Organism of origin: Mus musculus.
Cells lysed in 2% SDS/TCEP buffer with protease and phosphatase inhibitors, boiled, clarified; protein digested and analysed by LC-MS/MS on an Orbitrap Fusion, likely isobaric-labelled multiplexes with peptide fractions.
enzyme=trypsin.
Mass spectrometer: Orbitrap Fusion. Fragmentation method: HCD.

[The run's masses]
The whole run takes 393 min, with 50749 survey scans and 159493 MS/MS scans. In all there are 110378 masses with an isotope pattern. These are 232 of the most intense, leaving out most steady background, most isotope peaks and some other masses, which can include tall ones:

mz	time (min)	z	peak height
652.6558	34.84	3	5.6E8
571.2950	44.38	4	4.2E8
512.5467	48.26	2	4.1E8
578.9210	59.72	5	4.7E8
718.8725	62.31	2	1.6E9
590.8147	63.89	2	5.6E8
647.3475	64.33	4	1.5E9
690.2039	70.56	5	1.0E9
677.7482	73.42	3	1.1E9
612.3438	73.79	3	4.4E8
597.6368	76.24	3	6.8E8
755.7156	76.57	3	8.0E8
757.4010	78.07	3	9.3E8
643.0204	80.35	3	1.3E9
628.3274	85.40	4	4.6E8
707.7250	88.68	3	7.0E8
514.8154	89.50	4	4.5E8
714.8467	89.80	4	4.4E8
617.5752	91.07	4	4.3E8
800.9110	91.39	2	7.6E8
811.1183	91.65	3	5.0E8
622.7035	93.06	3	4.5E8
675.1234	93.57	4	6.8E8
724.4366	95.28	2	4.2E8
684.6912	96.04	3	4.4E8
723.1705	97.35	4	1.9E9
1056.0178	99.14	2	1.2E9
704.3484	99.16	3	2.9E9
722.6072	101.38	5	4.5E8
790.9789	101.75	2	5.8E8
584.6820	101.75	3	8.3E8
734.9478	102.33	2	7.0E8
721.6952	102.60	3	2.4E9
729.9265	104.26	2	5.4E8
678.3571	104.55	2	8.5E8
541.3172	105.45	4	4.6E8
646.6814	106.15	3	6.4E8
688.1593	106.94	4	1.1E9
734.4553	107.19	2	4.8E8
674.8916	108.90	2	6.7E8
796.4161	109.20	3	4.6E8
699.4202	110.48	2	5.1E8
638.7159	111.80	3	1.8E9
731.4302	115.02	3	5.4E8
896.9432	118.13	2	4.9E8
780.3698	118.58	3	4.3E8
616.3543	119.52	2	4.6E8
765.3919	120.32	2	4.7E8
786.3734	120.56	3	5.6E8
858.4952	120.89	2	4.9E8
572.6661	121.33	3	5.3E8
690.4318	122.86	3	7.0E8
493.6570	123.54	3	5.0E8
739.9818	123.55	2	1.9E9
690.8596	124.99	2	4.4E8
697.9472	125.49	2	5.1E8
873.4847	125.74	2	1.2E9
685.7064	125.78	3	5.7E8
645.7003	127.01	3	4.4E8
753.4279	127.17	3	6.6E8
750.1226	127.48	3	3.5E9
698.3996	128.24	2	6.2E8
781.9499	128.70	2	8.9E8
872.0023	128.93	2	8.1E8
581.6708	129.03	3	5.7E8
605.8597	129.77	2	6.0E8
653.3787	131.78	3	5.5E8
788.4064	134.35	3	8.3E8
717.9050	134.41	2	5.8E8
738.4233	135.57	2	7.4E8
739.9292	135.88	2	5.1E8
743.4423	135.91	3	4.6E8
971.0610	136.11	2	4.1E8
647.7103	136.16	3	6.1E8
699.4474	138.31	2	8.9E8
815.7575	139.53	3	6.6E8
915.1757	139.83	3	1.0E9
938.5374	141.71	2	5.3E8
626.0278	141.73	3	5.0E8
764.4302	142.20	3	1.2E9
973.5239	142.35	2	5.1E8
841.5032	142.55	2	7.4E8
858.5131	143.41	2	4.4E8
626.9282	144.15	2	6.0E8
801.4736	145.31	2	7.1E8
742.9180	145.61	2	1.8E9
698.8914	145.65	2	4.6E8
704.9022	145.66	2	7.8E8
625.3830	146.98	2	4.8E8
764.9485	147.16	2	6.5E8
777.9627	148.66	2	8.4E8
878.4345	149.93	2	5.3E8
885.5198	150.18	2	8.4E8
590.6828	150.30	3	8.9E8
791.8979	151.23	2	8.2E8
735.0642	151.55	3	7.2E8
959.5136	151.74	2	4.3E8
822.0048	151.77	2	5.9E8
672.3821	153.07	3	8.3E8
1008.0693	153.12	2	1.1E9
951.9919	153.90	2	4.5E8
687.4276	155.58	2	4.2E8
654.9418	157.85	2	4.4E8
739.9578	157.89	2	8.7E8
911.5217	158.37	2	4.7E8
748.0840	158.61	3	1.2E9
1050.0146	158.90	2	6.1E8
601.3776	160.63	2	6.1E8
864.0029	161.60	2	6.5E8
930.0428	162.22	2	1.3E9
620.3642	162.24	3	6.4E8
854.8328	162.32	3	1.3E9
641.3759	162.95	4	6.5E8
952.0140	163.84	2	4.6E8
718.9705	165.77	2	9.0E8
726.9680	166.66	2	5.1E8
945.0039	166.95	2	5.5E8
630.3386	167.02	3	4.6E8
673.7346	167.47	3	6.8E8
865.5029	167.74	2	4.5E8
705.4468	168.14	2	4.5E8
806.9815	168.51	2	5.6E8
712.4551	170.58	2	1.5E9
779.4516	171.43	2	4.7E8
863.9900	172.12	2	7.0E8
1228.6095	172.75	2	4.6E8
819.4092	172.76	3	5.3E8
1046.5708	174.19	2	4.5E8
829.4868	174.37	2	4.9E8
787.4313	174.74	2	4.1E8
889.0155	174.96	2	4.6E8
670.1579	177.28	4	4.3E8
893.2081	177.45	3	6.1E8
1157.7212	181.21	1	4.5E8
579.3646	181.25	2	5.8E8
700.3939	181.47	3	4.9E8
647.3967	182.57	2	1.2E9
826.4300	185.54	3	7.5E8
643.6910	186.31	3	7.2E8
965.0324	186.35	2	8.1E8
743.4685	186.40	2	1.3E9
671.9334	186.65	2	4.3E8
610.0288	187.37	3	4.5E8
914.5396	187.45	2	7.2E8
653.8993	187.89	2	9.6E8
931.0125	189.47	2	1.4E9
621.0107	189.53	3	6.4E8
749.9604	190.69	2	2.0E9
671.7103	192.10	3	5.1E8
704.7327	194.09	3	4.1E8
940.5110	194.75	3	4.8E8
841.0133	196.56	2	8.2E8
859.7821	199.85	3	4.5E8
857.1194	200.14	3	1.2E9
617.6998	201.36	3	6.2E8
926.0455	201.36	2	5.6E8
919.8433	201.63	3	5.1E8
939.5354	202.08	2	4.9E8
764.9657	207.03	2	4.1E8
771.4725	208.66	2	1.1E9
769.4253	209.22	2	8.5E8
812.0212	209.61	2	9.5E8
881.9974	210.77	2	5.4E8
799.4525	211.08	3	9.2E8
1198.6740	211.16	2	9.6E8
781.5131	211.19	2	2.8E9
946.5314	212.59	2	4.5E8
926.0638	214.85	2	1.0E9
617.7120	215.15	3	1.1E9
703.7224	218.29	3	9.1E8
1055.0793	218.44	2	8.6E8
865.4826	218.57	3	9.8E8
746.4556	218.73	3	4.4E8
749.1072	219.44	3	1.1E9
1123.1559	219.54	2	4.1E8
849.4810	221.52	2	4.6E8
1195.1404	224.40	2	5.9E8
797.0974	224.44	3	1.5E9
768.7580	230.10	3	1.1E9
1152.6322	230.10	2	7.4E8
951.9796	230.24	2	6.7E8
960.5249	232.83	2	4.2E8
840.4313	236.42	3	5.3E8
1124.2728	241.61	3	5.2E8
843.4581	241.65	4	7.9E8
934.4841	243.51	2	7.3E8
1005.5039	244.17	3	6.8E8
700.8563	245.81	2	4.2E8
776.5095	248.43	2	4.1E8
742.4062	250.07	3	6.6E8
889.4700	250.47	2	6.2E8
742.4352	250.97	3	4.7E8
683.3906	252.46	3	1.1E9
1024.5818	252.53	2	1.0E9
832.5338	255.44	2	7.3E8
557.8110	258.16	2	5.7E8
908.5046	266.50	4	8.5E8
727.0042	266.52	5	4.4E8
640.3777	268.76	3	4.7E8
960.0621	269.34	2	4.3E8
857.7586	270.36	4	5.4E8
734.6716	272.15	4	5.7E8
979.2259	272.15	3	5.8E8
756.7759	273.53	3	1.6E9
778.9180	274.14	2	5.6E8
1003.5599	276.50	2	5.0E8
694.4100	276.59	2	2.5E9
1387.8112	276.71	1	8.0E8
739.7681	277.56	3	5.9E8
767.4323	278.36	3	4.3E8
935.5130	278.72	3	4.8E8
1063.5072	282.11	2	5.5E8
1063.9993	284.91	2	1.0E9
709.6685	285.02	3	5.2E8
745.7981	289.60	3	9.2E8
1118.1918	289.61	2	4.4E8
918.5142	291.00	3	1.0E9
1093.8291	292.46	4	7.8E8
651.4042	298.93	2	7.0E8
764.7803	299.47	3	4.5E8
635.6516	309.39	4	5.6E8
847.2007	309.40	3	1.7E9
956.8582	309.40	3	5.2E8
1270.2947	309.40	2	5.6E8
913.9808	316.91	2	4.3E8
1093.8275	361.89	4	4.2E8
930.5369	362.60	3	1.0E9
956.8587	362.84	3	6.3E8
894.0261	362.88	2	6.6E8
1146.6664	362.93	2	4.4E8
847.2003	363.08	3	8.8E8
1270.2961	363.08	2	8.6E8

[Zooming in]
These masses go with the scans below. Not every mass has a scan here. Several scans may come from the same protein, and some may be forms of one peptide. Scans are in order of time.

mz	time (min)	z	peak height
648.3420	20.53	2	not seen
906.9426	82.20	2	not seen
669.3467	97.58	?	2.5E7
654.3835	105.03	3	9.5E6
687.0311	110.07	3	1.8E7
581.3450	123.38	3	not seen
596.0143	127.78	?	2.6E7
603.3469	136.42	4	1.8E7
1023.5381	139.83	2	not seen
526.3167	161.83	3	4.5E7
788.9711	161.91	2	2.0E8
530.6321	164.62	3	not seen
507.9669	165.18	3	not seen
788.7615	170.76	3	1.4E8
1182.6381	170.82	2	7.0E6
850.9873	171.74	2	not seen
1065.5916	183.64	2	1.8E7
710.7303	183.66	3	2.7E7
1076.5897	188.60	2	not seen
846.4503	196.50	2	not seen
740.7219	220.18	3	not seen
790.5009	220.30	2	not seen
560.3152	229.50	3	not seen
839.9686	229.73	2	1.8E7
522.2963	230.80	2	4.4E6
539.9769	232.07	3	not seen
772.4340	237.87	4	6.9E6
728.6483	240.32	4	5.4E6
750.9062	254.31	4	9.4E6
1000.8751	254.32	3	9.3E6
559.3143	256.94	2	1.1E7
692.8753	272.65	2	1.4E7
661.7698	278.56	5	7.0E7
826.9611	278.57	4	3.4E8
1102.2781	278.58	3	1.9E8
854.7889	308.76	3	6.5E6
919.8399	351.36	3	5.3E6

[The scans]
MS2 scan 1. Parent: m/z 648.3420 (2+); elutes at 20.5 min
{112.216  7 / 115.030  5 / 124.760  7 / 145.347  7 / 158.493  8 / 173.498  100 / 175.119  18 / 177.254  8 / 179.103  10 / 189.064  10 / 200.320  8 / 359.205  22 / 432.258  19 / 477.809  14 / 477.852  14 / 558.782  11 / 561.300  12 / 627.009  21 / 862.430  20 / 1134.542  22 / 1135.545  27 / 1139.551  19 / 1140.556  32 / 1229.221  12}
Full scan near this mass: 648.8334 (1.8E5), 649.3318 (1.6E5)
What each peak is: y8 862.430, y4 432.258, y1 175.119, y5 561.300
Ranked matches:
1. [TMTpro]-ETAEEVSAR: 0.90
From: Microtubule-associated protein 2 (Map2, P20357)

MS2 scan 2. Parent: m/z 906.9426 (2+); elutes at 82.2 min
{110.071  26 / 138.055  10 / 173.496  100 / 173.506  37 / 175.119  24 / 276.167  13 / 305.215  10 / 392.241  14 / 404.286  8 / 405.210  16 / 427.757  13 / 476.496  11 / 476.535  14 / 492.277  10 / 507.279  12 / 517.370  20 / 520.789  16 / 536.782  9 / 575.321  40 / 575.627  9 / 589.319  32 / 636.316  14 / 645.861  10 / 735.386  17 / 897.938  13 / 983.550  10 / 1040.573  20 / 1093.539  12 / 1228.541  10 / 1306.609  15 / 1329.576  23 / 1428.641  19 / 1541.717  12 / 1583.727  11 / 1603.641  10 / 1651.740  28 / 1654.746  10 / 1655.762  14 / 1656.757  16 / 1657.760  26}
What each peak is: y1 175.119, b4 735.386, y3 405.210, y11 1306.609, b3 636.316, precursor-H2O 2+ 897.938, y2 276.167, b7 1093.539, b2 507.279, cleaved tag 305.215
Ranked matches:
1. [TMTpro]-SDEVTQEISDETR: 0.99
From: Mitogen-activated protein kinase kinase kinase kinase 5 (Map4k5, Q8BPM2)
Looks chimeric with: [TMTpro]-VLHEAEGHIVTC[Carbamidomethyl]ETNTGEVYR (3+), giving b2 517.370, b6 983.550, b7 1040.573, y11 1329.576, y12 1428.641

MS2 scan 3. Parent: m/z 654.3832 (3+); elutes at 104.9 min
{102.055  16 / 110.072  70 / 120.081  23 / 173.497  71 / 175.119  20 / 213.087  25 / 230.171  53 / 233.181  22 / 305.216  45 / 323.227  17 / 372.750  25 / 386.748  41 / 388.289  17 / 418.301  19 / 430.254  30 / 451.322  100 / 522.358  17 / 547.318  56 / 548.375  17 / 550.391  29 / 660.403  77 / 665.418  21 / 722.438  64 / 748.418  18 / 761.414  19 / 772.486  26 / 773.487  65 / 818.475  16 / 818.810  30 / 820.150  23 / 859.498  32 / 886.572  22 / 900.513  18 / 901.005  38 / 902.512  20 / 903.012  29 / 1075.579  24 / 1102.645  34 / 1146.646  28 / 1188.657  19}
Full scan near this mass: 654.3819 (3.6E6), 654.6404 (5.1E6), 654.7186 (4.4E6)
What each peak is: y1 451.322, b4 660.403, immonium H 110.072, b5 773.487, y4 722.438, b3 547.318, cleaved tag 305.216, b8 1102.645, y5 859.498, y5 2+ 430.254, y2 550.391, y7 1075.579, b6 886.572, y3 665.418, y8 1188.657
Ranked matches:
1. [TMTpro]-GANILLTDHGDVK[TMTpro]: 0.99
From: Mitogen-activated protein kinase kinase kinase kinase 5 (Map4k5, Q8BPM2)

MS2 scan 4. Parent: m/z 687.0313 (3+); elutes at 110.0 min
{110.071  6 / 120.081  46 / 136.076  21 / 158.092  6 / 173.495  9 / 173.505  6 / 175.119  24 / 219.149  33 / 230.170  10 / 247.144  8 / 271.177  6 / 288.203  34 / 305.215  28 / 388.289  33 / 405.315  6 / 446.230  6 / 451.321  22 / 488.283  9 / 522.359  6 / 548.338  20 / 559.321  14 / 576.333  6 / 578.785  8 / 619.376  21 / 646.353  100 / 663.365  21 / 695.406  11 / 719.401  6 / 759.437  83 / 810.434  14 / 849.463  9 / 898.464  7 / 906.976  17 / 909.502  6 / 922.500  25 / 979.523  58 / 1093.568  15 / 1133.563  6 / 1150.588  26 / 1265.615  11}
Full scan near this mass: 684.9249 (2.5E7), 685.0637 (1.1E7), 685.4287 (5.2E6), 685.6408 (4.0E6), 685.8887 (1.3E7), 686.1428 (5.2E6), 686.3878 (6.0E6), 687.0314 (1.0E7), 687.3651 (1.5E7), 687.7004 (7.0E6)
What each peak is: y6 646.353, y7 759.437, y9 979.523, immonium F 120.081, y2 288.203, a2 219.149, cleaved tag 305.215, y11 1150.588, y8 922.500, y1 175.119, internal DK[TMTpro]D 663.365, immonium Y 136.076, internal DK[TMTpro] 548.338, y14 2+ 906.976, y10 1093.568, internal FDK[TMTpro]D 810.434, y5 559.321, y12 1265.615, internal FDK[TMTpro] 695.406, y13 2+ 849.463, y4 488.283, b2 247.144, y14-NH3 2+ 898.464, y2-NH3 271.177, y1-NH3 158.092, b5 909.502, y11-NH3 1133.563, internal K[TMTpro]DGN 719.401
Ranked matches:
1. VFDK[TMTpro]DGNGYISAAELR: 0.99
From: Calmodulin-1 (Calm1, P0DP26)

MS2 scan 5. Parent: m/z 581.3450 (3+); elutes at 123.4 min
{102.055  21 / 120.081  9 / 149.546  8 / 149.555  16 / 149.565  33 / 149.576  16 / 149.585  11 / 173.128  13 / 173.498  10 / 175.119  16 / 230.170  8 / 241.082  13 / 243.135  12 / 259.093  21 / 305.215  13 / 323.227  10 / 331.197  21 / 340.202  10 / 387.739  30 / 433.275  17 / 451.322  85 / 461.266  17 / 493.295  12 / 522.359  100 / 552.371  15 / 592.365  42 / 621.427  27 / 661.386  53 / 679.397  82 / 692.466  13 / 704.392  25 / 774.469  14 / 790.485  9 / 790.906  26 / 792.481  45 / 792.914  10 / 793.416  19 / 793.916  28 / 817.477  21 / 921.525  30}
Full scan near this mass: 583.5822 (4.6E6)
What each peak is: y2 522.359, y1 451.322, b4 679.397, b4-H2O 661.386, b5 792.481, b3 592.365, b6 921.525, y3 621.427, internal EE 259.093, immonium E 102.055, b5-H2O 774.469, cleaved tag 305.215, y4 692.466, internal EE-H2O 241.082, b2 493.295, internal IE 243.135
Ranked matches:
1. [TMTpro]-STVSIEEAVAK[TMTpro]: 0.99
From: Microtubule-associated protein 2 (Map2, P20357)

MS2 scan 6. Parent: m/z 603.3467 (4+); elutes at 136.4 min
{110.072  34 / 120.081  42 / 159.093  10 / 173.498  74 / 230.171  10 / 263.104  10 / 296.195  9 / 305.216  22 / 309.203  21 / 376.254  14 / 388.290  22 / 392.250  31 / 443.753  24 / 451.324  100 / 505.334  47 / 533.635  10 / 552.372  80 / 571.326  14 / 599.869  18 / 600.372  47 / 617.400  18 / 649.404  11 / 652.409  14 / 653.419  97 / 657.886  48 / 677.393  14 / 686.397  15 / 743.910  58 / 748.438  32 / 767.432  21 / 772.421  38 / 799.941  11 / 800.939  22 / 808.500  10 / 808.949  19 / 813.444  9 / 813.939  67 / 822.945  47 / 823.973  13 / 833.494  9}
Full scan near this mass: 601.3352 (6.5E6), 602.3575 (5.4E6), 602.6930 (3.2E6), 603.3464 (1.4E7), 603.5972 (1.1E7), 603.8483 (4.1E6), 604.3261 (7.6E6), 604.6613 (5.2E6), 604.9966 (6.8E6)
What each peak is: y1 451.324, y3 653.419, y2 552.372, b10-H2O 2+ 813.939, b8 2+ 743.910, b6 2+ 657.886, b2 505.334, b5 2+ 600.372, b10 2+ 822.945, immonium F 120.081, b9 2+ 772.421, b1 392.250, cleaved tag 305.216, b4 767.432, b7 2+ 686.397, b7-H2O 2+ 677.393, b3 652.409, internal FD 263.104, internal LFDK[TMTpro] 808.500
Ranked matches:
1. [TMTpro]-SLFDK[TMTpro]DGDGTITTK[TMTpro]: 0.99
From: Calmodulin-1 (Calm1, P0DP26)

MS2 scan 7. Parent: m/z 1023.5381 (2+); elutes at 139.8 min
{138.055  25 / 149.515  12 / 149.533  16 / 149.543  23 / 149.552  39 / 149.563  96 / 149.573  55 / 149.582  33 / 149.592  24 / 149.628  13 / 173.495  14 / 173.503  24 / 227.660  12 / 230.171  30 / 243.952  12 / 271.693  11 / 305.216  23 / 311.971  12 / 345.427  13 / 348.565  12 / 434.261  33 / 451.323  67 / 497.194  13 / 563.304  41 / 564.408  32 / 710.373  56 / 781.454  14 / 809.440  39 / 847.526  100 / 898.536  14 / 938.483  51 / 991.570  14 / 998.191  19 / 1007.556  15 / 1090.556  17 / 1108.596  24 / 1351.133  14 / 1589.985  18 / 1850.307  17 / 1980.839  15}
What each peak is: y5 847.526, y1 451.323, b3 710.373, b5 938.483, b2 563.304, b4 809.440, b1 434.261, y2 564.408, y7 1108.596, cleaved tag 305.216, y6 1007.556
Ranked matches:
1. [TMTpro]-EEFVETC[Carbamidomethyl]PGELK[TMTpro]: 0.99
From: Microtubule-associated protein 2 (Map2, P20357)

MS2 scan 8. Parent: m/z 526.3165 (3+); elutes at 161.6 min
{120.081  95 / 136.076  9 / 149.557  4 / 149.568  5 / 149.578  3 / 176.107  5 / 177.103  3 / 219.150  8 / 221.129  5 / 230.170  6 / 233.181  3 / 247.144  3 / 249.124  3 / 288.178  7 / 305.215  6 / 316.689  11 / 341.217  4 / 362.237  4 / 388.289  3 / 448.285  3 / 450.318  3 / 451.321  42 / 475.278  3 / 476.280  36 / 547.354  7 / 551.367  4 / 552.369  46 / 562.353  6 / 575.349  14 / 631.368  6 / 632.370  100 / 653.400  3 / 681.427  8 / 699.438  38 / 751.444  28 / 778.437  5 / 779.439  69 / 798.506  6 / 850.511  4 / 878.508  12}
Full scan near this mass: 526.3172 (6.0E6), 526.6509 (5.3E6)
What each peak is: b4 632.370, immonium F 120.081, b5 779.439, y2 552.369, y1 451.321, y3 699.438, b2 476.280, a5 751.444, b3 575.349, b6 878.508, internal FV-CO 219.150, y3-H2O 681.427, a3 547.354, y4 798.506, cleaved tag 305.215, internal FT-CO 221.129, b1 362.237, a6 850.511, y3-H2O 2+ 341.217, internal FT 249.124, internal FV 247.144, a2 448.285
Ranked matches:
1. [TMTpro]-GNVGFVFTK[TMTpro]: 0.99
From: Large ribosomal subunit protein uL10 (Rplp0, P14869)

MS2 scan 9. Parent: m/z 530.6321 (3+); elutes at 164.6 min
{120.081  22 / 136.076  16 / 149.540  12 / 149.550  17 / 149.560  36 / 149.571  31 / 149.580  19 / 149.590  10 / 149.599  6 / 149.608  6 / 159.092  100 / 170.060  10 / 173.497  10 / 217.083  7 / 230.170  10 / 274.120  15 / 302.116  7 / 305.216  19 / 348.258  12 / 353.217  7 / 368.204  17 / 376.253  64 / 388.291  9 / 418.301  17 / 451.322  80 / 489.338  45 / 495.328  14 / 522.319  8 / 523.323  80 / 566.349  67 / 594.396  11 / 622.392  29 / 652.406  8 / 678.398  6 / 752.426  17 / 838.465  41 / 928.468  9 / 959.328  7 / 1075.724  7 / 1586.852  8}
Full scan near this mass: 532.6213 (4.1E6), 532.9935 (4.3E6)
What each peak is: immonium W 159.092, y1 451.322, b2 523.323, y2 566.349, b1 376.253, b5 838.465, b3 622.392, immonium F 120.081, cleaved tag 305.216, y3 752.426, y3-NH3 2+ 368.204, internal DW-CO 274.120, a2 495.328, a1 348.258, a3 594.396, internal TD 217.083, internal DW 302.116
Ranked matches:
1. [TMTpro]-AFVTDWDK[TMTpro]: 0.99
From: ATPase family AAA domain-containing protein 3A (Atad3a, Q925I1)

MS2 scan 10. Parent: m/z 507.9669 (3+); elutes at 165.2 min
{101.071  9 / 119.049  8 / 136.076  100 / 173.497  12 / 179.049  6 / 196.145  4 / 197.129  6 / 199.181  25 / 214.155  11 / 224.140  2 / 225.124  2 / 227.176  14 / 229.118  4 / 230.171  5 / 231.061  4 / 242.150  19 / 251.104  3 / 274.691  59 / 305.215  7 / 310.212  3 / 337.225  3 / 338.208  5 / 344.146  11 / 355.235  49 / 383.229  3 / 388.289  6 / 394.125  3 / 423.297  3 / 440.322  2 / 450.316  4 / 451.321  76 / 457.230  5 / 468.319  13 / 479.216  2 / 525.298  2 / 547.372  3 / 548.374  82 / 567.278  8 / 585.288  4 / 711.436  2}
What each peak is: immonium Y 136.076, y2 548.374, y1 451.321, y2 2+ 274.691, b3 355.235, a2 199.181, internal IQ 242.150, b2 227.176, b4 468.319, internal LDD 344.146, internal IQ-CO 214.155, immonium Q 101.071, cleaved tag 305.215, b3-NH3 338.208, internal LLDD 457.230, internal LD 229.118, internal DD 231.061, b3-H2O 337.225, internal DDY 394.125, a4 440.322, y3 711.436
Ranked matches:
1. IIQLLDDYPK[TMTpro]: 0.99
From: Large ribosomal subunit protein uL10 (Rplp0, P14869)

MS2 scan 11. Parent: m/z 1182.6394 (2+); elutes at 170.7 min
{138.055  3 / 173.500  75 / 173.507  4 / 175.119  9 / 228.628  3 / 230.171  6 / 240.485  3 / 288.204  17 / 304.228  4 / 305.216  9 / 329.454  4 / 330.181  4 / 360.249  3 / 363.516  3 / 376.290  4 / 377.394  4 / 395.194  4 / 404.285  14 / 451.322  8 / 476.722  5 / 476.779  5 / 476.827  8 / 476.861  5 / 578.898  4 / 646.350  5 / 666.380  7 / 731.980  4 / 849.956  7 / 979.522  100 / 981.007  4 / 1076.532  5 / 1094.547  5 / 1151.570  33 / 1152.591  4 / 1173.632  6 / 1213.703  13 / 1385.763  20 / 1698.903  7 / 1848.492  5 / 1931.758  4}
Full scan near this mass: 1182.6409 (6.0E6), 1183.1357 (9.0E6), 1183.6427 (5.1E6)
Compared with scan 4, this peptide measures about 305.19 Da heavier. The peaks in common include that scan's y1, y2, y6 and y9.
What each peak is: y9 979.522, y11 1151.570, b7 1385.763, y2 288.204, b1 404.285, b5 1213.703, y1 175.119, cleaved tag 305.216, y13 2+ 849.956, b3 666.380, y13 1698.903, precursor-H2O 2+ 1173.632, y10-H2O 1076.532, y6 646.350, y10 1094.547, a1 376.290, y15 2+ 981.007
Ranked matches:
1. [TMTpro]-VFDK[TMTpro]DGN[Deamidated]GYISAAELR: 0.99
From: Calmodulin-1 (Calm1, P0DP26)

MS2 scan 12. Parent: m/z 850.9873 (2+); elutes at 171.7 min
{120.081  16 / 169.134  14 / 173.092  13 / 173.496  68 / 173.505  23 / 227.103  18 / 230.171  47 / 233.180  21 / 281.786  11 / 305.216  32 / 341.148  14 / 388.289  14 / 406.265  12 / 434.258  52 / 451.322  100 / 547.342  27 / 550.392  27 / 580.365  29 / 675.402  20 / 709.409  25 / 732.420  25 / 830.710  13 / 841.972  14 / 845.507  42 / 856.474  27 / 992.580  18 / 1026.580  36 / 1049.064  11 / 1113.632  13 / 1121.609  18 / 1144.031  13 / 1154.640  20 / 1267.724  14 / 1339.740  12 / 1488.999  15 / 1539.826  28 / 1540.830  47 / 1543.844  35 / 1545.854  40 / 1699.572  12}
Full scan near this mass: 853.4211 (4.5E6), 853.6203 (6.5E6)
What each peak is: y1 451.322, b1 434.258, b5 845.507, y6 1026.580, cleaved tag 305.216, y2 580.365, b2 547.342, y4 856.474, y3 709.409, b4 732.420, b3 675.402, y7 1154.640, b7 1121.609, b6 992.580, immonium F 120.081, y8 1267.724, a1 406.265
Ranked matches:
1. [TMTpro]-EIQGLFEEK[TMTpro]: 0.99
From: Microtubule-associated protein 2 (Map2, P20357)

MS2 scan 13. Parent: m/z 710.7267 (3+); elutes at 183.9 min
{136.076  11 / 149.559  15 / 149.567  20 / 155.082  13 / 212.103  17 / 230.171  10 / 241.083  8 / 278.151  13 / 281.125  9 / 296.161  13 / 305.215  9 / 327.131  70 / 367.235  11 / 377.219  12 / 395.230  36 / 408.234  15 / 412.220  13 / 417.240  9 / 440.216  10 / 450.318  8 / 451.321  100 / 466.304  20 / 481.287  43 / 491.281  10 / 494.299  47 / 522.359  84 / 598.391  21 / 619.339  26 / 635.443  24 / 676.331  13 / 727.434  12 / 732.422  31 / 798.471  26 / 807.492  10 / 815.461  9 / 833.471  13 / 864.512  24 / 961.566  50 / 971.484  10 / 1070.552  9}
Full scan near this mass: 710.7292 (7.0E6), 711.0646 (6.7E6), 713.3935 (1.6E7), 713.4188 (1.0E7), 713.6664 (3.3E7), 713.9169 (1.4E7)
What each peak is: y1 451.321, b4 732.422, b3 619.339, y4 798.471, y2 598.391, b5 833.471, y3 727.434, b2 491.281, b5-H2O 815.461, cleaved tag 305.215
Ranked matches:
1. [TMTpro]-ADQLTEEQIAEFK[TMTpro]: 0.99
From: Calmodulin-1 (Calm1, P0DP26) (or a close relative)

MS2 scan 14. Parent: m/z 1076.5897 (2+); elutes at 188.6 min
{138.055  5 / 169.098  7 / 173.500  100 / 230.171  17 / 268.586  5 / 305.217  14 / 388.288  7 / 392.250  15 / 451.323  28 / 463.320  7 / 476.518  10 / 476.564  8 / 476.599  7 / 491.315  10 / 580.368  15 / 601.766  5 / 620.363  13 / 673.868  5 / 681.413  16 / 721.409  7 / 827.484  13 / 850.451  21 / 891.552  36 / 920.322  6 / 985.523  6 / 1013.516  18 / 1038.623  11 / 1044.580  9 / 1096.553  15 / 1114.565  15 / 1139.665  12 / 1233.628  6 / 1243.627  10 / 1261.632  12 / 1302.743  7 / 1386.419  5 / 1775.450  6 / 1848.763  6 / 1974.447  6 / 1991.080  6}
What each peak is: y5 891.552, y1 451.323, b5 850.451, b6 1013.516, y3 681.413, y2 580.368, b7-H2O 1096.553, b7 1114.565, b1 392.250, cleaved tag 305.217, b3 620.363, b8 1261.632, y7 1139.665, y6 1038.623, b2 491.315, b8-H2O 1243.627, b4 721.409, a2 463.320, y8 1302.743, a6 985.523
Ranked matches:
1. [TMTpro]-SVETEYTFPLTEK[TMTpro]: 0.99
From: Large ribosomal subunit protein uL10 (Rplp0, P14869)

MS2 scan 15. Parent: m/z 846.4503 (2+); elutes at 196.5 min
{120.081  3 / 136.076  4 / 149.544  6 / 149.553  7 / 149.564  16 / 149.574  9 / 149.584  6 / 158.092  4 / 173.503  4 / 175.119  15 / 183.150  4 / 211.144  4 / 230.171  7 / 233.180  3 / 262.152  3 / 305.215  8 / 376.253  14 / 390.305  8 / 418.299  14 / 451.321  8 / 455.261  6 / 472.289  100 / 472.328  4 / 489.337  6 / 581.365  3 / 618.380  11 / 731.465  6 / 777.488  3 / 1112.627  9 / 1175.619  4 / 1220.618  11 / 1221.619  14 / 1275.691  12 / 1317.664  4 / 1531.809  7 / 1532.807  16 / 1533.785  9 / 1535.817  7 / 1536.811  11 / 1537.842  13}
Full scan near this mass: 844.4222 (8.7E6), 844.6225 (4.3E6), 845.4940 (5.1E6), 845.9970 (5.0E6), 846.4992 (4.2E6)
What each peak is: y4 472.289, y1 175.119, b1 376.253, b8 13C 1221.619, b3 618.380, b8 1220.618, cleaved tag 305.215, b4 731.465, y4-NH3 455.261, b2 489.337, y1-NH3 158.092, internal PL 211.144, internal PL-CO 183.150, b9 1317.664, y2 262.152
Ranked matches:
1. [TMTpro]-ALELNEMDPLSR: 0.99
From: Oxysterol-binding protein-related protein 3 (Osbpl3, Q9DBS9)

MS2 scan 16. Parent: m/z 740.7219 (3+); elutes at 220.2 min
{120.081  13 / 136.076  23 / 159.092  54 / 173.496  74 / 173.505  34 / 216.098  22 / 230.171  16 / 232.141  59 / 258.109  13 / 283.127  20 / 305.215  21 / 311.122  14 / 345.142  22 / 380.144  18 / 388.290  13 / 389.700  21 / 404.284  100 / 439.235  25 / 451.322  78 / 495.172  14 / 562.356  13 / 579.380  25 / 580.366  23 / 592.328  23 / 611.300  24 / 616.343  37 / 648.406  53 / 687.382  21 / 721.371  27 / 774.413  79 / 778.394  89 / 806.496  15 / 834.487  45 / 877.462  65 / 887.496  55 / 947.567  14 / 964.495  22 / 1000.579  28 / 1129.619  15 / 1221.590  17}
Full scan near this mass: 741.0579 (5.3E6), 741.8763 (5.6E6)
What each peak is: b1 404.284, y1 451.322, immonium W 159.092, b3 648.406, b4 834.487, y2 580.366, cleaved tag 305.215, a4 806.496, b5 947.567, y2-H2O 562.356, immonium F 120.081
Ranked matches:
1. [TMTpro]-VPFWLQSSEDM[Oxidation]EK[TMTpro]: 0.99
From: Oxysterol-binding protein-related protein 3 (Osbpl3, Q9DBS9)
Looks chimeric with: [TMTpro]-DTAEGVSQELISAGLVDGR (3+), giving y2 232.141, b3 592.328, y6 616.343, y7 687.382, b4 721.371, y8 774.413, b5 778.394, b6 877.462, y9 887.496, b7 964.495, y10 1000.579, y11 1129.619, b9 1221.590

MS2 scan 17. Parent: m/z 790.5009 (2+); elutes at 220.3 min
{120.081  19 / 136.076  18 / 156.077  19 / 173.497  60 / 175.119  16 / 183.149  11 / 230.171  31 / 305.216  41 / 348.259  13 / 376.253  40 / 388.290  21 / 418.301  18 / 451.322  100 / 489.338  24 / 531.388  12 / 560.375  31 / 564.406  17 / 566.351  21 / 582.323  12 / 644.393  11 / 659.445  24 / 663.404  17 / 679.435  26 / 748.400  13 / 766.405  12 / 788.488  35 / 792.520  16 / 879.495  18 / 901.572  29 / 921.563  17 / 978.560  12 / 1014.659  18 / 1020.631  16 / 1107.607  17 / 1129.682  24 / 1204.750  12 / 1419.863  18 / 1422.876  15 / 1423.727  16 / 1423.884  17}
What each peak is: y1 451.322, cleaved tag 305.216, b1 376.253, b5 788.488, b3 560.375, b6 901.572, y3 679.435, b2 489.338, b4 659.445, b8 1129.682, y2 566.351, b7 1014.659, y5 921.563, y4 792.520, y6 1020.631, a1 348.259, y8 1204.750
Ranked matches:
1. [TMTpro]-ALAVELLDK[TMTpro]: 0.99
From: Mitogen-activated protein kinase kinase kinase kinase 5 (Map4k5, Q8BPM2)

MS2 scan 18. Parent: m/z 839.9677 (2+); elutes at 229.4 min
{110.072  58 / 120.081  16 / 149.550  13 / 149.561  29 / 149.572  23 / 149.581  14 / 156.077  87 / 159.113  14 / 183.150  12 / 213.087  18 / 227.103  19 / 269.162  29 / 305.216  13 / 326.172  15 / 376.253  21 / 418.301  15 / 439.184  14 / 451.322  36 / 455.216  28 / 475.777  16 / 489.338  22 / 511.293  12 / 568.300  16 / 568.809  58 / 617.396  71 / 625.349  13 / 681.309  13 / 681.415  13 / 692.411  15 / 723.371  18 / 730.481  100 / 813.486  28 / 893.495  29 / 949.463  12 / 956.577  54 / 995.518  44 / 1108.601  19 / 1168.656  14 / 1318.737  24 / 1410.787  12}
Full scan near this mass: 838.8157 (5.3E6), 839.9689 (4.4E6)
What each peak is: b4 730.481, y1 156.077, b3 617.396, immonium H 110.072, b6 956.577, y2 269.162, internal EPDL 455.216, b2 489.338, b1 376.253, internal PE 227.103, internal PD 213.087, y6 723.371, internal PDLEI 568.300, internal PDL 326.172, b8 1168.656, internal PEPD 439.184, cleaved tag 305.216, internal PEPDLE 681.309, y8 949.463, y4 511.293, b10 1410.787
Ranked matches:
1. [TMTpro]-ALQLPEPDLEIH: 0.99
From: Transmembrane protein 126A (Tmem126a, Q9D8Y1)

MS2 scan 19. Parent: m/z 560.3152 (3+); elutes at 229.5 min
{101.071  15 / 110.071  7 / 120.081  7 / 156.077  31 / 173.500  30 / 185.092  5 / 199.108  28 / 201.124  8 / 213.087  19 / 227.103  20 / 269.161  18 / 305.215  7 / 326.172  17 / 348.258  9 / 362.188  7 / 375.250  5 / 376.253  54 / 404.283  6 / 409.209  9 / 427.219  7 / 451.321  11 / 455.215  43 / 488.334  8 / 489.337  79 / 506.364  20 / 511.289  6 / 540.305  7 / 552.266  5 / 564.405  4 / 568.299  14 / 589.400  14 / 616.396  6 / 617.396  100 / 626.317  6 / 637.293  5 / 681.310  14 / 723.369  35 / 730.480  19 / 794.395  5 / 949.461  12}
The same neutral mass as scan 18, in a different charge state and at about the same time. The peaks in common include scan 18's b2, b3, b4, y1, y2, y4, y6 and y8.
What each peak is: b3 617.396, b2 489.337, b1 376.253, internal EPDL 455.215, y6 723.369, y1 156.077, internal PE-CO 199.108, internal PE 227.103, internal PD 213.087, b4 730.480, y2 269.161, internal PDL 326.172, immonium Q 101.071, internal PEPDLE 681.310, a3 589.400, internal PDLEI 568.299, y8 949.461, a1 348.258, immonium H 110.071, y6 2+ 362.188, cleaved tag 305.215, y4 511.289, y5 626.317, internal PEPDL 552.266, internal PD-CO 185.092
Ranked matches:
1. [TMTpro]-ALQLPEPDLEIH: 0.99
From: Transmembrane protein 126A (Tmem126a, Q9D8Y1)

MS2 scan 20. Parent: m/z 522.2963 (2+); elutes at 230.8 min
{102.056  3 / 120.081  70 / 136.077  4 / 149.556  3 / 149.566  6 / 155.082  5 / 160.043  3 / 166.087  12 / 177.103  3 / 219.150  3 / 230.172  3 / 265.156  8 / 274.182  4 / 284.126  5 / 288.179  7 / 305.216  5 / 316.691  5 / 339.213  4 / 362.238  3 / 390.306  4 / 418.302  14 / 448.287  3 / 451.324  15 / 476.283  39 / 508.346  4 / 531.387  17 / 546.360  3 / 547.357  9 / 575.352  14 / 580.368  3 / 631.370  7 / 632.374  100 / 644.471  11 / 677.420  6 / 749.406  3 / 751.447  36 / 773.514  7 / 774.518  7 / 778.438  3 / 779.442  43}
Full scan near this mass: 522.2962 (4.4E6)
Compared with scan 8, the neutral mass is about 533.35 Da lighter. Recurring here: scan 8's b1, b2, b3, b4 and b5. Moved by the same mass: that scan's y3 to 166.087 (y1 here), y4 to 265.156 (y2 here).
What each peak is: b4 632.374, immonium F 120.081, b5 779.442, b2 476.283, a5 751.447, b3 575.352, y1 166.087, a3 547.357, y2 265.156, cleaved tag 305.216, b1 362.238, a2 448.287
Ranked matches:
1. [TMTpro]-GNVGFVF: 0.99
From: Large ribosomal subunit protein uL10 (Rplp0, P14869)

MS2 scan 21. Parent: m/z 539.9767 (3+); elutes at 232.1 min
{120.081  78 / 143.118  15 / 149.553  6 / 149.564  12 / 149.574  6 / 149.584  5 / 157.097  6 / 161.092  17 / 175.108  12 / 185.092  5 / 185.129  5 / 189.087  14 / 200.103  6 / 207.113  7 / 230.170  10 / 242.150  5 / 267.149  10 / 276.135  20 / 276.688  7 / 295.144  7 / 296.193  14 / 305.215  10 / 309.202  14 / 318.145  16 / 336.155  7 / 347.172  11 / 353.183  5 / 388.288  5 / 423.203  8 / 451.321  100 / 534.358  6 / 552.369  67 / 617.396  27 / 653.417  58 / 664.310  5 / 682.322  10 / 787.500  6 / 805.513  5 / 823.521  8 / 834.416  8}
What each peak is: y1 451.321, immonium F 120.081, y2 552.369, y3 653.417, internal FQ 276.135, a2 161.092, b3-H2O 318.145, b2 189.087, internal FQA 347.172, cleaved tag 305.215, internal FF-CO 267.149, b6 682.322, internal FFQ 423.203, y5 823.521, b8-H2O 834.416, b3 336.155, y2 2+ 276.688, internal FF 295.144, y2-H2O 534.358, internal QA 200.103, y5-H2O 805.513, internal ALG 242.150, b6-H2O 664.310, internal AL 185.129
Ranked matches:
1. TSFFQALGITTK[TMTpro]: 0.99
From: Large ribosomal subunit protein uL10 (Rplp0, P14869)

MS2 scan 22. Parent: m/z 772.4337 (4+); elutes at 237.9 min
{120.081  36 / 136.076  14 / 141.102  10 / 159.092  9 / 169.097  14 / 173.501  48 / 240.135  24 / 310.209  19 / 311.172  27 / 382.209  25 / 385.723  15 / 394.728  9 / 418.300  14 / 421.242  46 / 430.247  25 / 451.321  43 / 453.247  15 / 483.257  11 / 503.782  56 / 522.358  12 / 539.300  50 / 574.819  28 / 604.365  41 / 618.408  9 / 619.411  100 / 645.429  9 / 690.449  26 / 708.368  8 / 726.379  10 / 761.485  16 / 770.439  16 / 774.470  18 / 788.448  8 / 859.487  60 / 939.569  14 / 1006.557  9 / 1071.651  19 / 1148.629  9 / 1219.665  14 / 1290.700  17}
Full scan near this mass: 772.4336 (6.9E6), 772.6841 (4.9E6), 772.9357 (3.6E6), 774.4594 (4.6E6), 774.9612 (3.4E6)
What each peak is: y3 619.411, b6 859.487, y1 451.321, b3 604.365, immonium F 120.081, internal AAAP 311.172, y4 690.449, internal PAAAA 382.209, internal AAP 240.135, y3 2+ 310.209, y9 1071.651, b11 1290.700, b5-H2O 770.439, y5 761.485, internal PAAAAA 453.247, b1 418.300, internal AP 169.097, b10 1219.665, y2 522.358, internal PAAAAT 483.257, internal AP-CO 141.102, b9 1148.629, b7 1006.557, b5 788.448
Ranked matches:
1. [TMTpro]-LADPSAFAAAAPAAAATTAAPAAAAAPAK[TMTpro]: 0.99
From: Large ribosomal subunit protein uL10 (Rplp0, P14869)

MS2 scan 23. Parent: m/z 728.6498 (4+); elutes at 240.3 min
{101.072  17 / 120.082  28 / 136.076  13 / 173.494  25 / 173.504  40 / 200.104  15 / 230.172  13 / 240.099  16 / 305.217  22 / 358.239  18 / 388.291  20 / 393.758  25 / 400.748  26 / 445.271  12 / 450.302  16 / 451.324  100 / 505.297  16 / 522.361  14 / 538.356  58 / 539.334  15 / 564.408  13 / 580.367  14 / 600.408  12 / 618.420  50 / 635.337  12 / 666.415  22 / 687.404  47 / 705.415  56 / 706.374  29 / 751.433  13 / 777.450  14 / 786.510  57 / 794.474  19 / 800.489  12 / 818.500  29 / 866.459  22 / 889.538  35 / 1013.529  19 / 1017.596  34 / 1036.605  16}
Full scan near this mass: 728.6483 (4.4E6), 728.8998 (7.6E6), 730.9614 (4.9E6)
What each peak is: y1 451.324, y2 538.356, b4 705.415, b4-H2O 687.404, b6 889.538, b7 1017.596, b5 818.500, cleaved tag 305.217, y3 666.415, y4 794.474, immonium Q 101.072, b2 505.297, y6 1036.605, internal AQ 200.104, y4-NH3 777.450, b5-H2O 800.489
Ranked matches:
1. [TMTpro]-EALSLAQMQEQTLQLEQQSK[TMTpro]: 0.99
From: ATPase family AAA domain-containing protein 3A (Atad3a, Q925I1)

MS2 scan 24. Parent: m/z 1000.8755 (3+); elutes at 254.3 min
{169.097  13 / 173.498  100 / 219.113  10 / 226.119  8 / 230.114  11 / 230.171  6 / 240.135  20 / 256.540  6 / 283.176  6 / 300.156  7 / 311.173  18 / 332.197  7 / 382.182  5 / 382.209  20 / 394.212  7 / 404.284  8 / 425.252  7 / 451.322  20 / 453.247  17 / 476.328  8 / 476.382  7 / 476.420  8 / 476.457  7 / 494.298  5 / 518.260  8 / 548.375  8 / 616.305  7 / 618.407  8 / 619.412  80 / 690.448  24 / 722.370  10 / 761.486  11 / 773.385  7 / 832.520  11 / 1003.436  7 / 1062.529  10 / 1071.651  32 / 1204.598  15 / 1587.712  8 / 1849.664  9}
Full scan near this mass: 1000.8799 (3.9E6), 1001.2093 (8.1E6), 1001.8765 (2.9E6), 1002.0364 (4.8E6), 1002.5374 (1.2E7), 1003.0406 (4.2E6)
Against scan 22, the neutral mass is about 86.10 Da lighter. The peaks in common include that scan's y1, y3, y4, y5 and y9. Shifted by that mass: scan 22's b1 to 332.197 (b3 here), b3 to 518.260 (b5 here), b6 to 773.385 (b8 here), b9 to 1062.529 (b11 here), b11 to 1204.598 (b13 here).
What each peak is: y3 619.412, y9 1071.651, y4 690.448, internal PAAAA 382.209, y1 451.322, internal AAP 240.135, internal AAAP 311.173, internal PAAAAA 453.247, b13 1204.598, internal AP 169.097, y6 832.520, y5 761.486, b11 1062.529, b2 219.113, b5 518.260, b8 773.385, b3 332.197, internal LAD 300.156
Ranked matches:
1. AFLADPSAFAAAAPAAAATTAAPAAAAAPAK[TMTpro]: 0.90
From: Large ribosomal subunit protein uL10 (Rplp0, P14869)

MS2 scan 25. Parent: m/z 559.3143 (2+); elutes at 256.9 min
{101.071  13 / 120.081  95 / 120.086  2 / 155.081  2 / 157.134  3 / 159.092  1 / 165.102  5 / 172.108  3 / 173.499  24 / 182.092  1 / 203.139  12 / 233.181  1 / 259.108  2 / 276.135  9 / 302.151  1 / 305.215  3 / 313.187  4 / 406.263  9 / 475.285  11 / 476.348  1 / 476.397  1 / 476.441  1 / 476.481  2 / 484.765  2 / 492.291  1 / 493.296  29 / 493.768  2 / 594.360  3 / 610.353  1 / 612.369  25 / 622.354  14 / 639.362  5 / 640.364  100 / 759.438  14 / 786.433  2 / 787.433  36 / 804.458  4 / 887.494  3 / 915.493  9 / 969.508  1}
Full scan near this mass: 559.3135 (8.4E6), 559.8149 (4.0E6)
What each peak is: b3 640.364, immonium F 120.081, b4 787.433, b2 493.296, a3 612.369, a4 759.438, b3-H2O 622.354, immonium Q 101.071, y2 203.139, b2-H2O 475.285, internal FQ 276.135, b5 915.493, b1 406.263, y3-H2O 313.187, a5 887.494, cleaved tag 305.215, b6-NH3 969.508
Ranked matches:
1. [TMTpro]-TSFFQAL: 0.95
From: Large ribosomal subunit protein uL10 (Rplp0, P14869)

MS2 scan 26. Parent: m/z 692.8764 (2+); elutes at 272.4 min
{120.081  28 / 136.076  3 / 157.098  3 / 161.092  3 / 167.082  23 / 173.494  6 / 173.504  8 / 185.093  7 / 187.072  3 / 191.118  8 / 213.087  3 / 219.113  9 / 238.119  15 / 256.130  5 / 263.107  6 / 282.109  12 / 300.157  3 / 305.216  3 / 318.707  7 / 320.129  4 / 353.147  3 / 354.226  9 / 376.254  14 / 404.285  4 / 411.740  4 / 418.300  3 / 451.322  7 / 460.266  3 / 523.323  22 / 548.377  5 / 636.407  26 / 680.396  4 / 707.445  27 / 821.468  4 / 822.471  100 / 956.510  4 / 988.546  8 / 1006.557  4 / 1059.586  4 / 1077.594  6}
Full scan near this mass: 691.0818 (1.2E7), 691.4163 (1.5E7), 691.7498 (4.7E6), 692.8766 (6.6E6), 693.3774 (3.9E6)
What each peak is: b5 822.471, immonium F 120.081, b4 707.445, b3 636.407, internal PS-H2O 167.082, b2 523.323, internal PSA-H2O 238.119, b1 376.254, internal AF 219.113, internal AF-CO 191.118, b7-H2O 988.546, internal PS 185.093, b8 1077.594, internal PSA 256.130, b7 1006.557, b8-H2O 1059.586, y2 161.092, internal AD 187.072, internal DP 213.087, cleaved tag 305.216, internal PS-CO 157.098, internal LAD 300.157
Ranked matches:
1. [TMTpro]-AFLADPSAFAA: 0.99
From: Large ribosomal subunit protein uL10 (Rplp0, P14869)

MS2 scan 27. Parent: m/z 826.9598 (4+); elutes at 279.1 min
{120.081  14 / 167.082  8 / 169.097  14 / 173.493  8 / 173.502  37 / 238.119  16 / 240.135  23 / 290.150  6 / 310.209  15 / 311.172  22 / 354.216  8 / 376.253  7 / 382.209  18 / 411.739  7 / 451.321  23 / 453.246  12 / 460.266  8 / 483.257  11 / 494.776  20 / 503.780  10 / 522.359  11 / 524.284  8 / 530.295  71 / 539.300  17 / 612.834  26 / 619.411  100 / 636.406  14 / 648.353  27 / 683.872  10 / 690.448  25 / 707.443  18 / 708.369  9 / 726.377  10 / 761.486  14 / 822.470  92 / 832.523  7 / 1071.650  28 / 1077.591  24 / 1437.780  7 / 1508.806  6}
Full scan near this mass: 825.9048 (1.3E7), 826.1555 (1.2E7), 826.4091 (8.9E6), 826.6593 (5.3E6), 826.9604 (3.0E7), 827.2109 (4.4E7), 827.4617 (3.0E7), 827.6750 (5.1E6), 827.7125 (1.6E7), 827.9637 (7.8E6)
Compared with scan 24, the neutral mass is about 304.21 Da heavier. Shared peaks include scan 24's y1, y3, y4, y5, y6 and y9. Moved by the same mass: scan 24's b3 to 636.406, b5 to 822.470, b8 to 1077.591, b13 to 1508.806.
What each peak is: y3 619.411, b5 822.470, y9 1071.650, y4 690.448, b8 1077.591, internal AAP 240.135, y1 451.321, internal AAAP 311.172, internal PAAAA 382.209, b4 707.443, y3 2+ 310.209, immonium F 120.081, y5 761.486, b3 636.406, internal AP 169.097, internal PAAAAA 453.246, y2 522.359, internal PAAAAT 483.257, b1 376.253, y6 832.523, b12 1437.780, internal AFA 290.150, b13 1508.806
Ranked matches:
1. [TMTpro]-AFLADPSAFAAAAPAAAATTAAPAAAAAPAK[TMTpro]: 0.90
From: Large ribosomal subunit protein uL10 (Rplp0, P14869)

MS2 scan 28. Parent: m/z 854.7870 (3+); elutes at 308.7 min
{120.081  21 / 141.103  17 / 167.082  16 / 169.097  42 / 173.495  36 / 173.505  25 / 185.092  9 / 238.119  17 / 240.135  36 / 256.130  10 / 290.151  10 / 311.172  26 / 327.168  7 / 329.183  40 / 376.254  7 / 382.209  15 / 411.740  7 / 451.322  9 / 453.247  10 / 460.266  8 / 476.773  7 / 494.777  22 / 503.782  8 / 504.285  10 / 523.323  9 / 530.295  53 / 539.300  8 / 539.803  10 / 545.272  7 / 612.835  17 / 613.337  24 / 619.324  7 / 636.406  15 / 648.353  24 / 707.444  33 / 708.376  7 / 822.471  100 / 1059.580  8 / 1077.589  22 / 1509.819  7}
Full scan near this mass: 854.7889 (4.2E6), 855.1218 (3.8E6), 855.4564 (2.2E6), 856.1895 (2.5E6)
Against scan 27, the neutral mass is about 742.47 Da lighter. Shared peaks include that scan's b1, b3, b4, b5 and b8. Shifted by that mass: that scan's y9 to 329.183 (y4 here).
What each peak is: b5 822.471, y4 329.183, internal AAP 240.135, b4 707.444, y4-H2O 311.172, b8 1077.589, immonium F 120.081, internal PSA-H2O 238.119, internal PAAAA 382.209, b3 636.406, internal AFA 290.151, internal PSA 256.130, b2 523.323, b8-H2O 1059.580, b1 376.254, internal PSAFAA 545.272
Ranked matches:
1. [TMTpro]-AFLADPSAFAAAAPAAAATTAAPAAA: 0.90
From: Large ribosomal subunit protein uL10 (Rplp0, P14869)

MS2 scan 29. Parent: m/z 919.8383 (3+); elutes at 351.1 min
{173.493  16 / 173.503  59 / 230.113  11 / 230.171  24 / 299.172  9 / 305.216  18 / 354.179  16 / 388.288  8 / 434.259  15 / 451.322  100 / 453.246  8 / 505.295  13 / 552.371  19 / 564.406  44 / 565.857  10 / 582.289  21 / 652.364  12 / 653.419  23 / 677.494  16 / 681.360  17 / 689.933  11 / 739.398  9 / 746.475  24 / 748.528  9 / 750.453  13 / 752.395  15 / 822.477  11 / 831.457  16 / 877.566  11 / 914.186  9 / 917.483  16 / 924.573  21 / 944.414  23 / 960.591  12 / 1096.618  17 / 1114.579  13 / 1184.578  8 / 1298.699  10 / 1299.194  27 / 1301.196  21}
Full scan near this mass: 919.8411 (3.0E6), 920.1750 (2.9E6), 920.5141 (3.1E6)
Relative to scan 6, this peptide measures about 347.14 Da heavier. Recurring here: that scan's y1, y2 and y3. Shifted by that mass, divided by the ion's charge: scan 6's b1 to 739.398 (b4 here), b4 to 1114.579 (b7 here), b6 2+ to 831.457 (b9 2+ here), b8 2+ to 917.483 (b11 2+ here).
What each peak is: y1 451.322, y3 653.419, y6 924.573, y2 552.371, cleaved tag 305.216, y8 1096.618, b11 2+ 917.483, b9 2+ 831.457, b1 434.259, b7 1114.579, b2 505.295, b3 652.364, y10 2+ 822.477, b4 739.398
Ranked matches:
1. [TMTpro]-EAFSLFDK[TMTpro]DGDGTITTK[TMTpro]: 0.99
From: Calmodulin-1 (Calm1, P0DP26)

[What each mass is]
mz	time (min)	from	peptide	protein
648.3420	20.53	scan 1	[TMTpro]-ETAEEVSAR	Map2
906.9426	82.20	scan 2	[TMTpro]-SDEVTQEISDETR	Map4k5
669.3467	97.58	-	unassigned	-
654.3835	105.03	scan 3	[TMTpro]-GANILLTDHGDVK[TMTpro]	Map4k5
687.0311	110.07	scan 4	VFDK[TMTpro]DGNGYISAAELR	Calm1
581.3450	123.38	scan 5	[TMTpro]-STVSIEEAVAK[TMTpro]	Map2
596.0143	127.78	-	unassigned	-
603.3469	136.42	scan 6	[TMTpro]-SLFDK[TMTpro]DGDGTITTK[TMTpro]	Calm1
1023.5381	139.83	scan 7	[TMTpro]-EEFVETC[Carbamidomethyl]PGELK[TMTpro]	Map2
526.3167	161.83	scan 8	[TMTpro]-GNVGFVFTK[TMTpro]	Rplp0
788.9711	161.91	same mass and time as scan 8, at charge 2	[TMTpro]-GNVGFVFTK[TMTpro]	Rplp0
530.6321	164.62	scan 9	[TMTpro]-AFVTDWDK[TMTpro]	Atad3a
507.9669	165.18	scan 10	IIQLLDDYPK[TMTpro]	Rplp0
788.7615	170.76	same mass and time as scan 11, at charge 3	[TMTpro]-VFDK[TMTpro]DGN[Deamidated]GYISAAELR	Calm1
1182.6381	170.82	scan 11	[TMTpro]-VFDK[TMTpro]DGN[Deamidated]GYISAAELR	Calm1
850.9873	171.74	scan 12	[TMTpro]-EIQGLFEEK[TMTpro]	Map2
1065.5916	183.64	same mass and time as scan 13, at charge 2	[TMTpro]-ADQLTEEQIAEFK[TMTpro]	Calm1 (or a close relative)
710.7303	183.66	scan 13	[TMTpro]-ADQLTEEQIAEFK[TMTpro]	Calm1 (or a close relative)
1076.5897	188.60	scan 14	[TMTpro]-SVETEYTFPLTEK[TMTpro]	Rplp0
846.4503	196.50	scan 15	[TMTpro]-ALELNEMDPLSR	Osbpl3
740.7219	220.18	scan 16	[TMTpro]-VPFWLQSSEDM[Oxidation]EK[TMTpro]	Osbpl3
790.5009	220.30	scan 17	[TMTpro]-ALAVELLDK[TMTpro]	Map4k5
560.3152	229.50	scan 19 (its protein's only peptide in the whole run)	[TMTpro]-ALQLPEPDLEIH	Tmem126a (rests on one peptide)
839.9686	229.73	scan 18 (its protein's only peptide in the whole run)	[TMTpro]-ALQLPEPDLEIH	Tmem126a (rests on one peptide)
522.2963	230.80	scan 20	[TMTpro]-GNVGFVF	Rplp0
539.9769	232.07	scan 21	TSFFQALGITTK[TMTpro]	Rplp0
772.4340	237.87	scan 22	[TMTpro]-LADPSAFAAAAPAAAATTAAPAAAAAPAK[TMTpro]	Rplp0
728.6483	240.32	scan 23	[TMTpro]-EALSLAQMQEQTLQLEQQSK[TMTpro]	Atad3a
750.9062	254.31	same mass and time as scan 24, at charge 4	AFLADPSAFAAAAPAAAATTAAPAAAAAPAK[TMTpro]	Rplp0
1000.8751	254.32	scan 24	AFLADPSAFAAAAPAAAATTAAPAAAAAPAK[TMTpro]	Rplp0
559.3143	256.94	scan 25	[TMTpro]-TSFFQAL	Rplp0
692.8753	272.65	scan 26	[TMTpro]-AFLADPSAFAA	Rplp0
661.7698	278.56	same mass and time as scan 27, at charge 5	[TMTpro]-AFLADPSAFAAAAPAAAATTAAPAAAAAPAK[TMTpro]	Rplp0
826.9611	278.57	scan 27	[TMTpro]-AFLADPSAFAAAAPAAAATTAAPAAAAAPAK[TMTpro]	Rplp0
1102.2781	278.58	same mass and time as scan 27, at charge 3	[TMTpro]-AFLADPSAFAAAAPAAAATTAAPAAAAAPAK[TMTpro]	Rplp0
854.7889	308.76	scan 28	[TMTpro]-AFLADPSAFAAAAPAAAATTAAPAAA	Rplp0
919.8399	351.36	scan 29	[TMTpro]-EAFSLFDK[TMTpro]DGDGTITTK[TMTpro]	Calm1

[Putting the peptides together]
- Scans 1, 5, 7 and 12: 4 peptides of Microtubule-associated protein 2 (Map2, P20357). These scans cover residues 85-93, 444-454, 530-538 and 1273-1284 of its 1828 residues.
- Scans 2, 3 and 17: 3 peptides of Mitogen-activated protein kinase kinase kinase kinase 5 (Map4k5, Q8BPM2). These scans cover residues 143-155, 285-293 and 798-810 of its 847 residues.
- Scans 4, 6, 11, 13 and 29: 4 peptides of Calmodulin-1 (Calm1, P0DP26). These scans cover residues 2-31 and 92-107 of its 149 residues. 1 of the peptides could also come from a close relative.
- Scans 8, 10, 14, 20, 21, 22, 24, 25, 26, 27 and 28: 10 peptides of Large ribosomal subunit protein uL10 (Rplp0, P14869). These scans cover residues 17-26, 84-92, 135-146, 252-264 and 267-297 of its 317 residues.
- Scans 9 and 23: 2 peptides of ATPase family AAA domain-containing protein 3A (Atad3a, Q925I1). These scans cover residues 72-91 and 238-245 of its 591 residues.
- Scans 15 and 16: 2 peptides of Oxysterol-binding protein-related protein 3 (Osbpl3, Q9DBS9). These scans cover residues 208-220 and 757-768 of its 855 residues.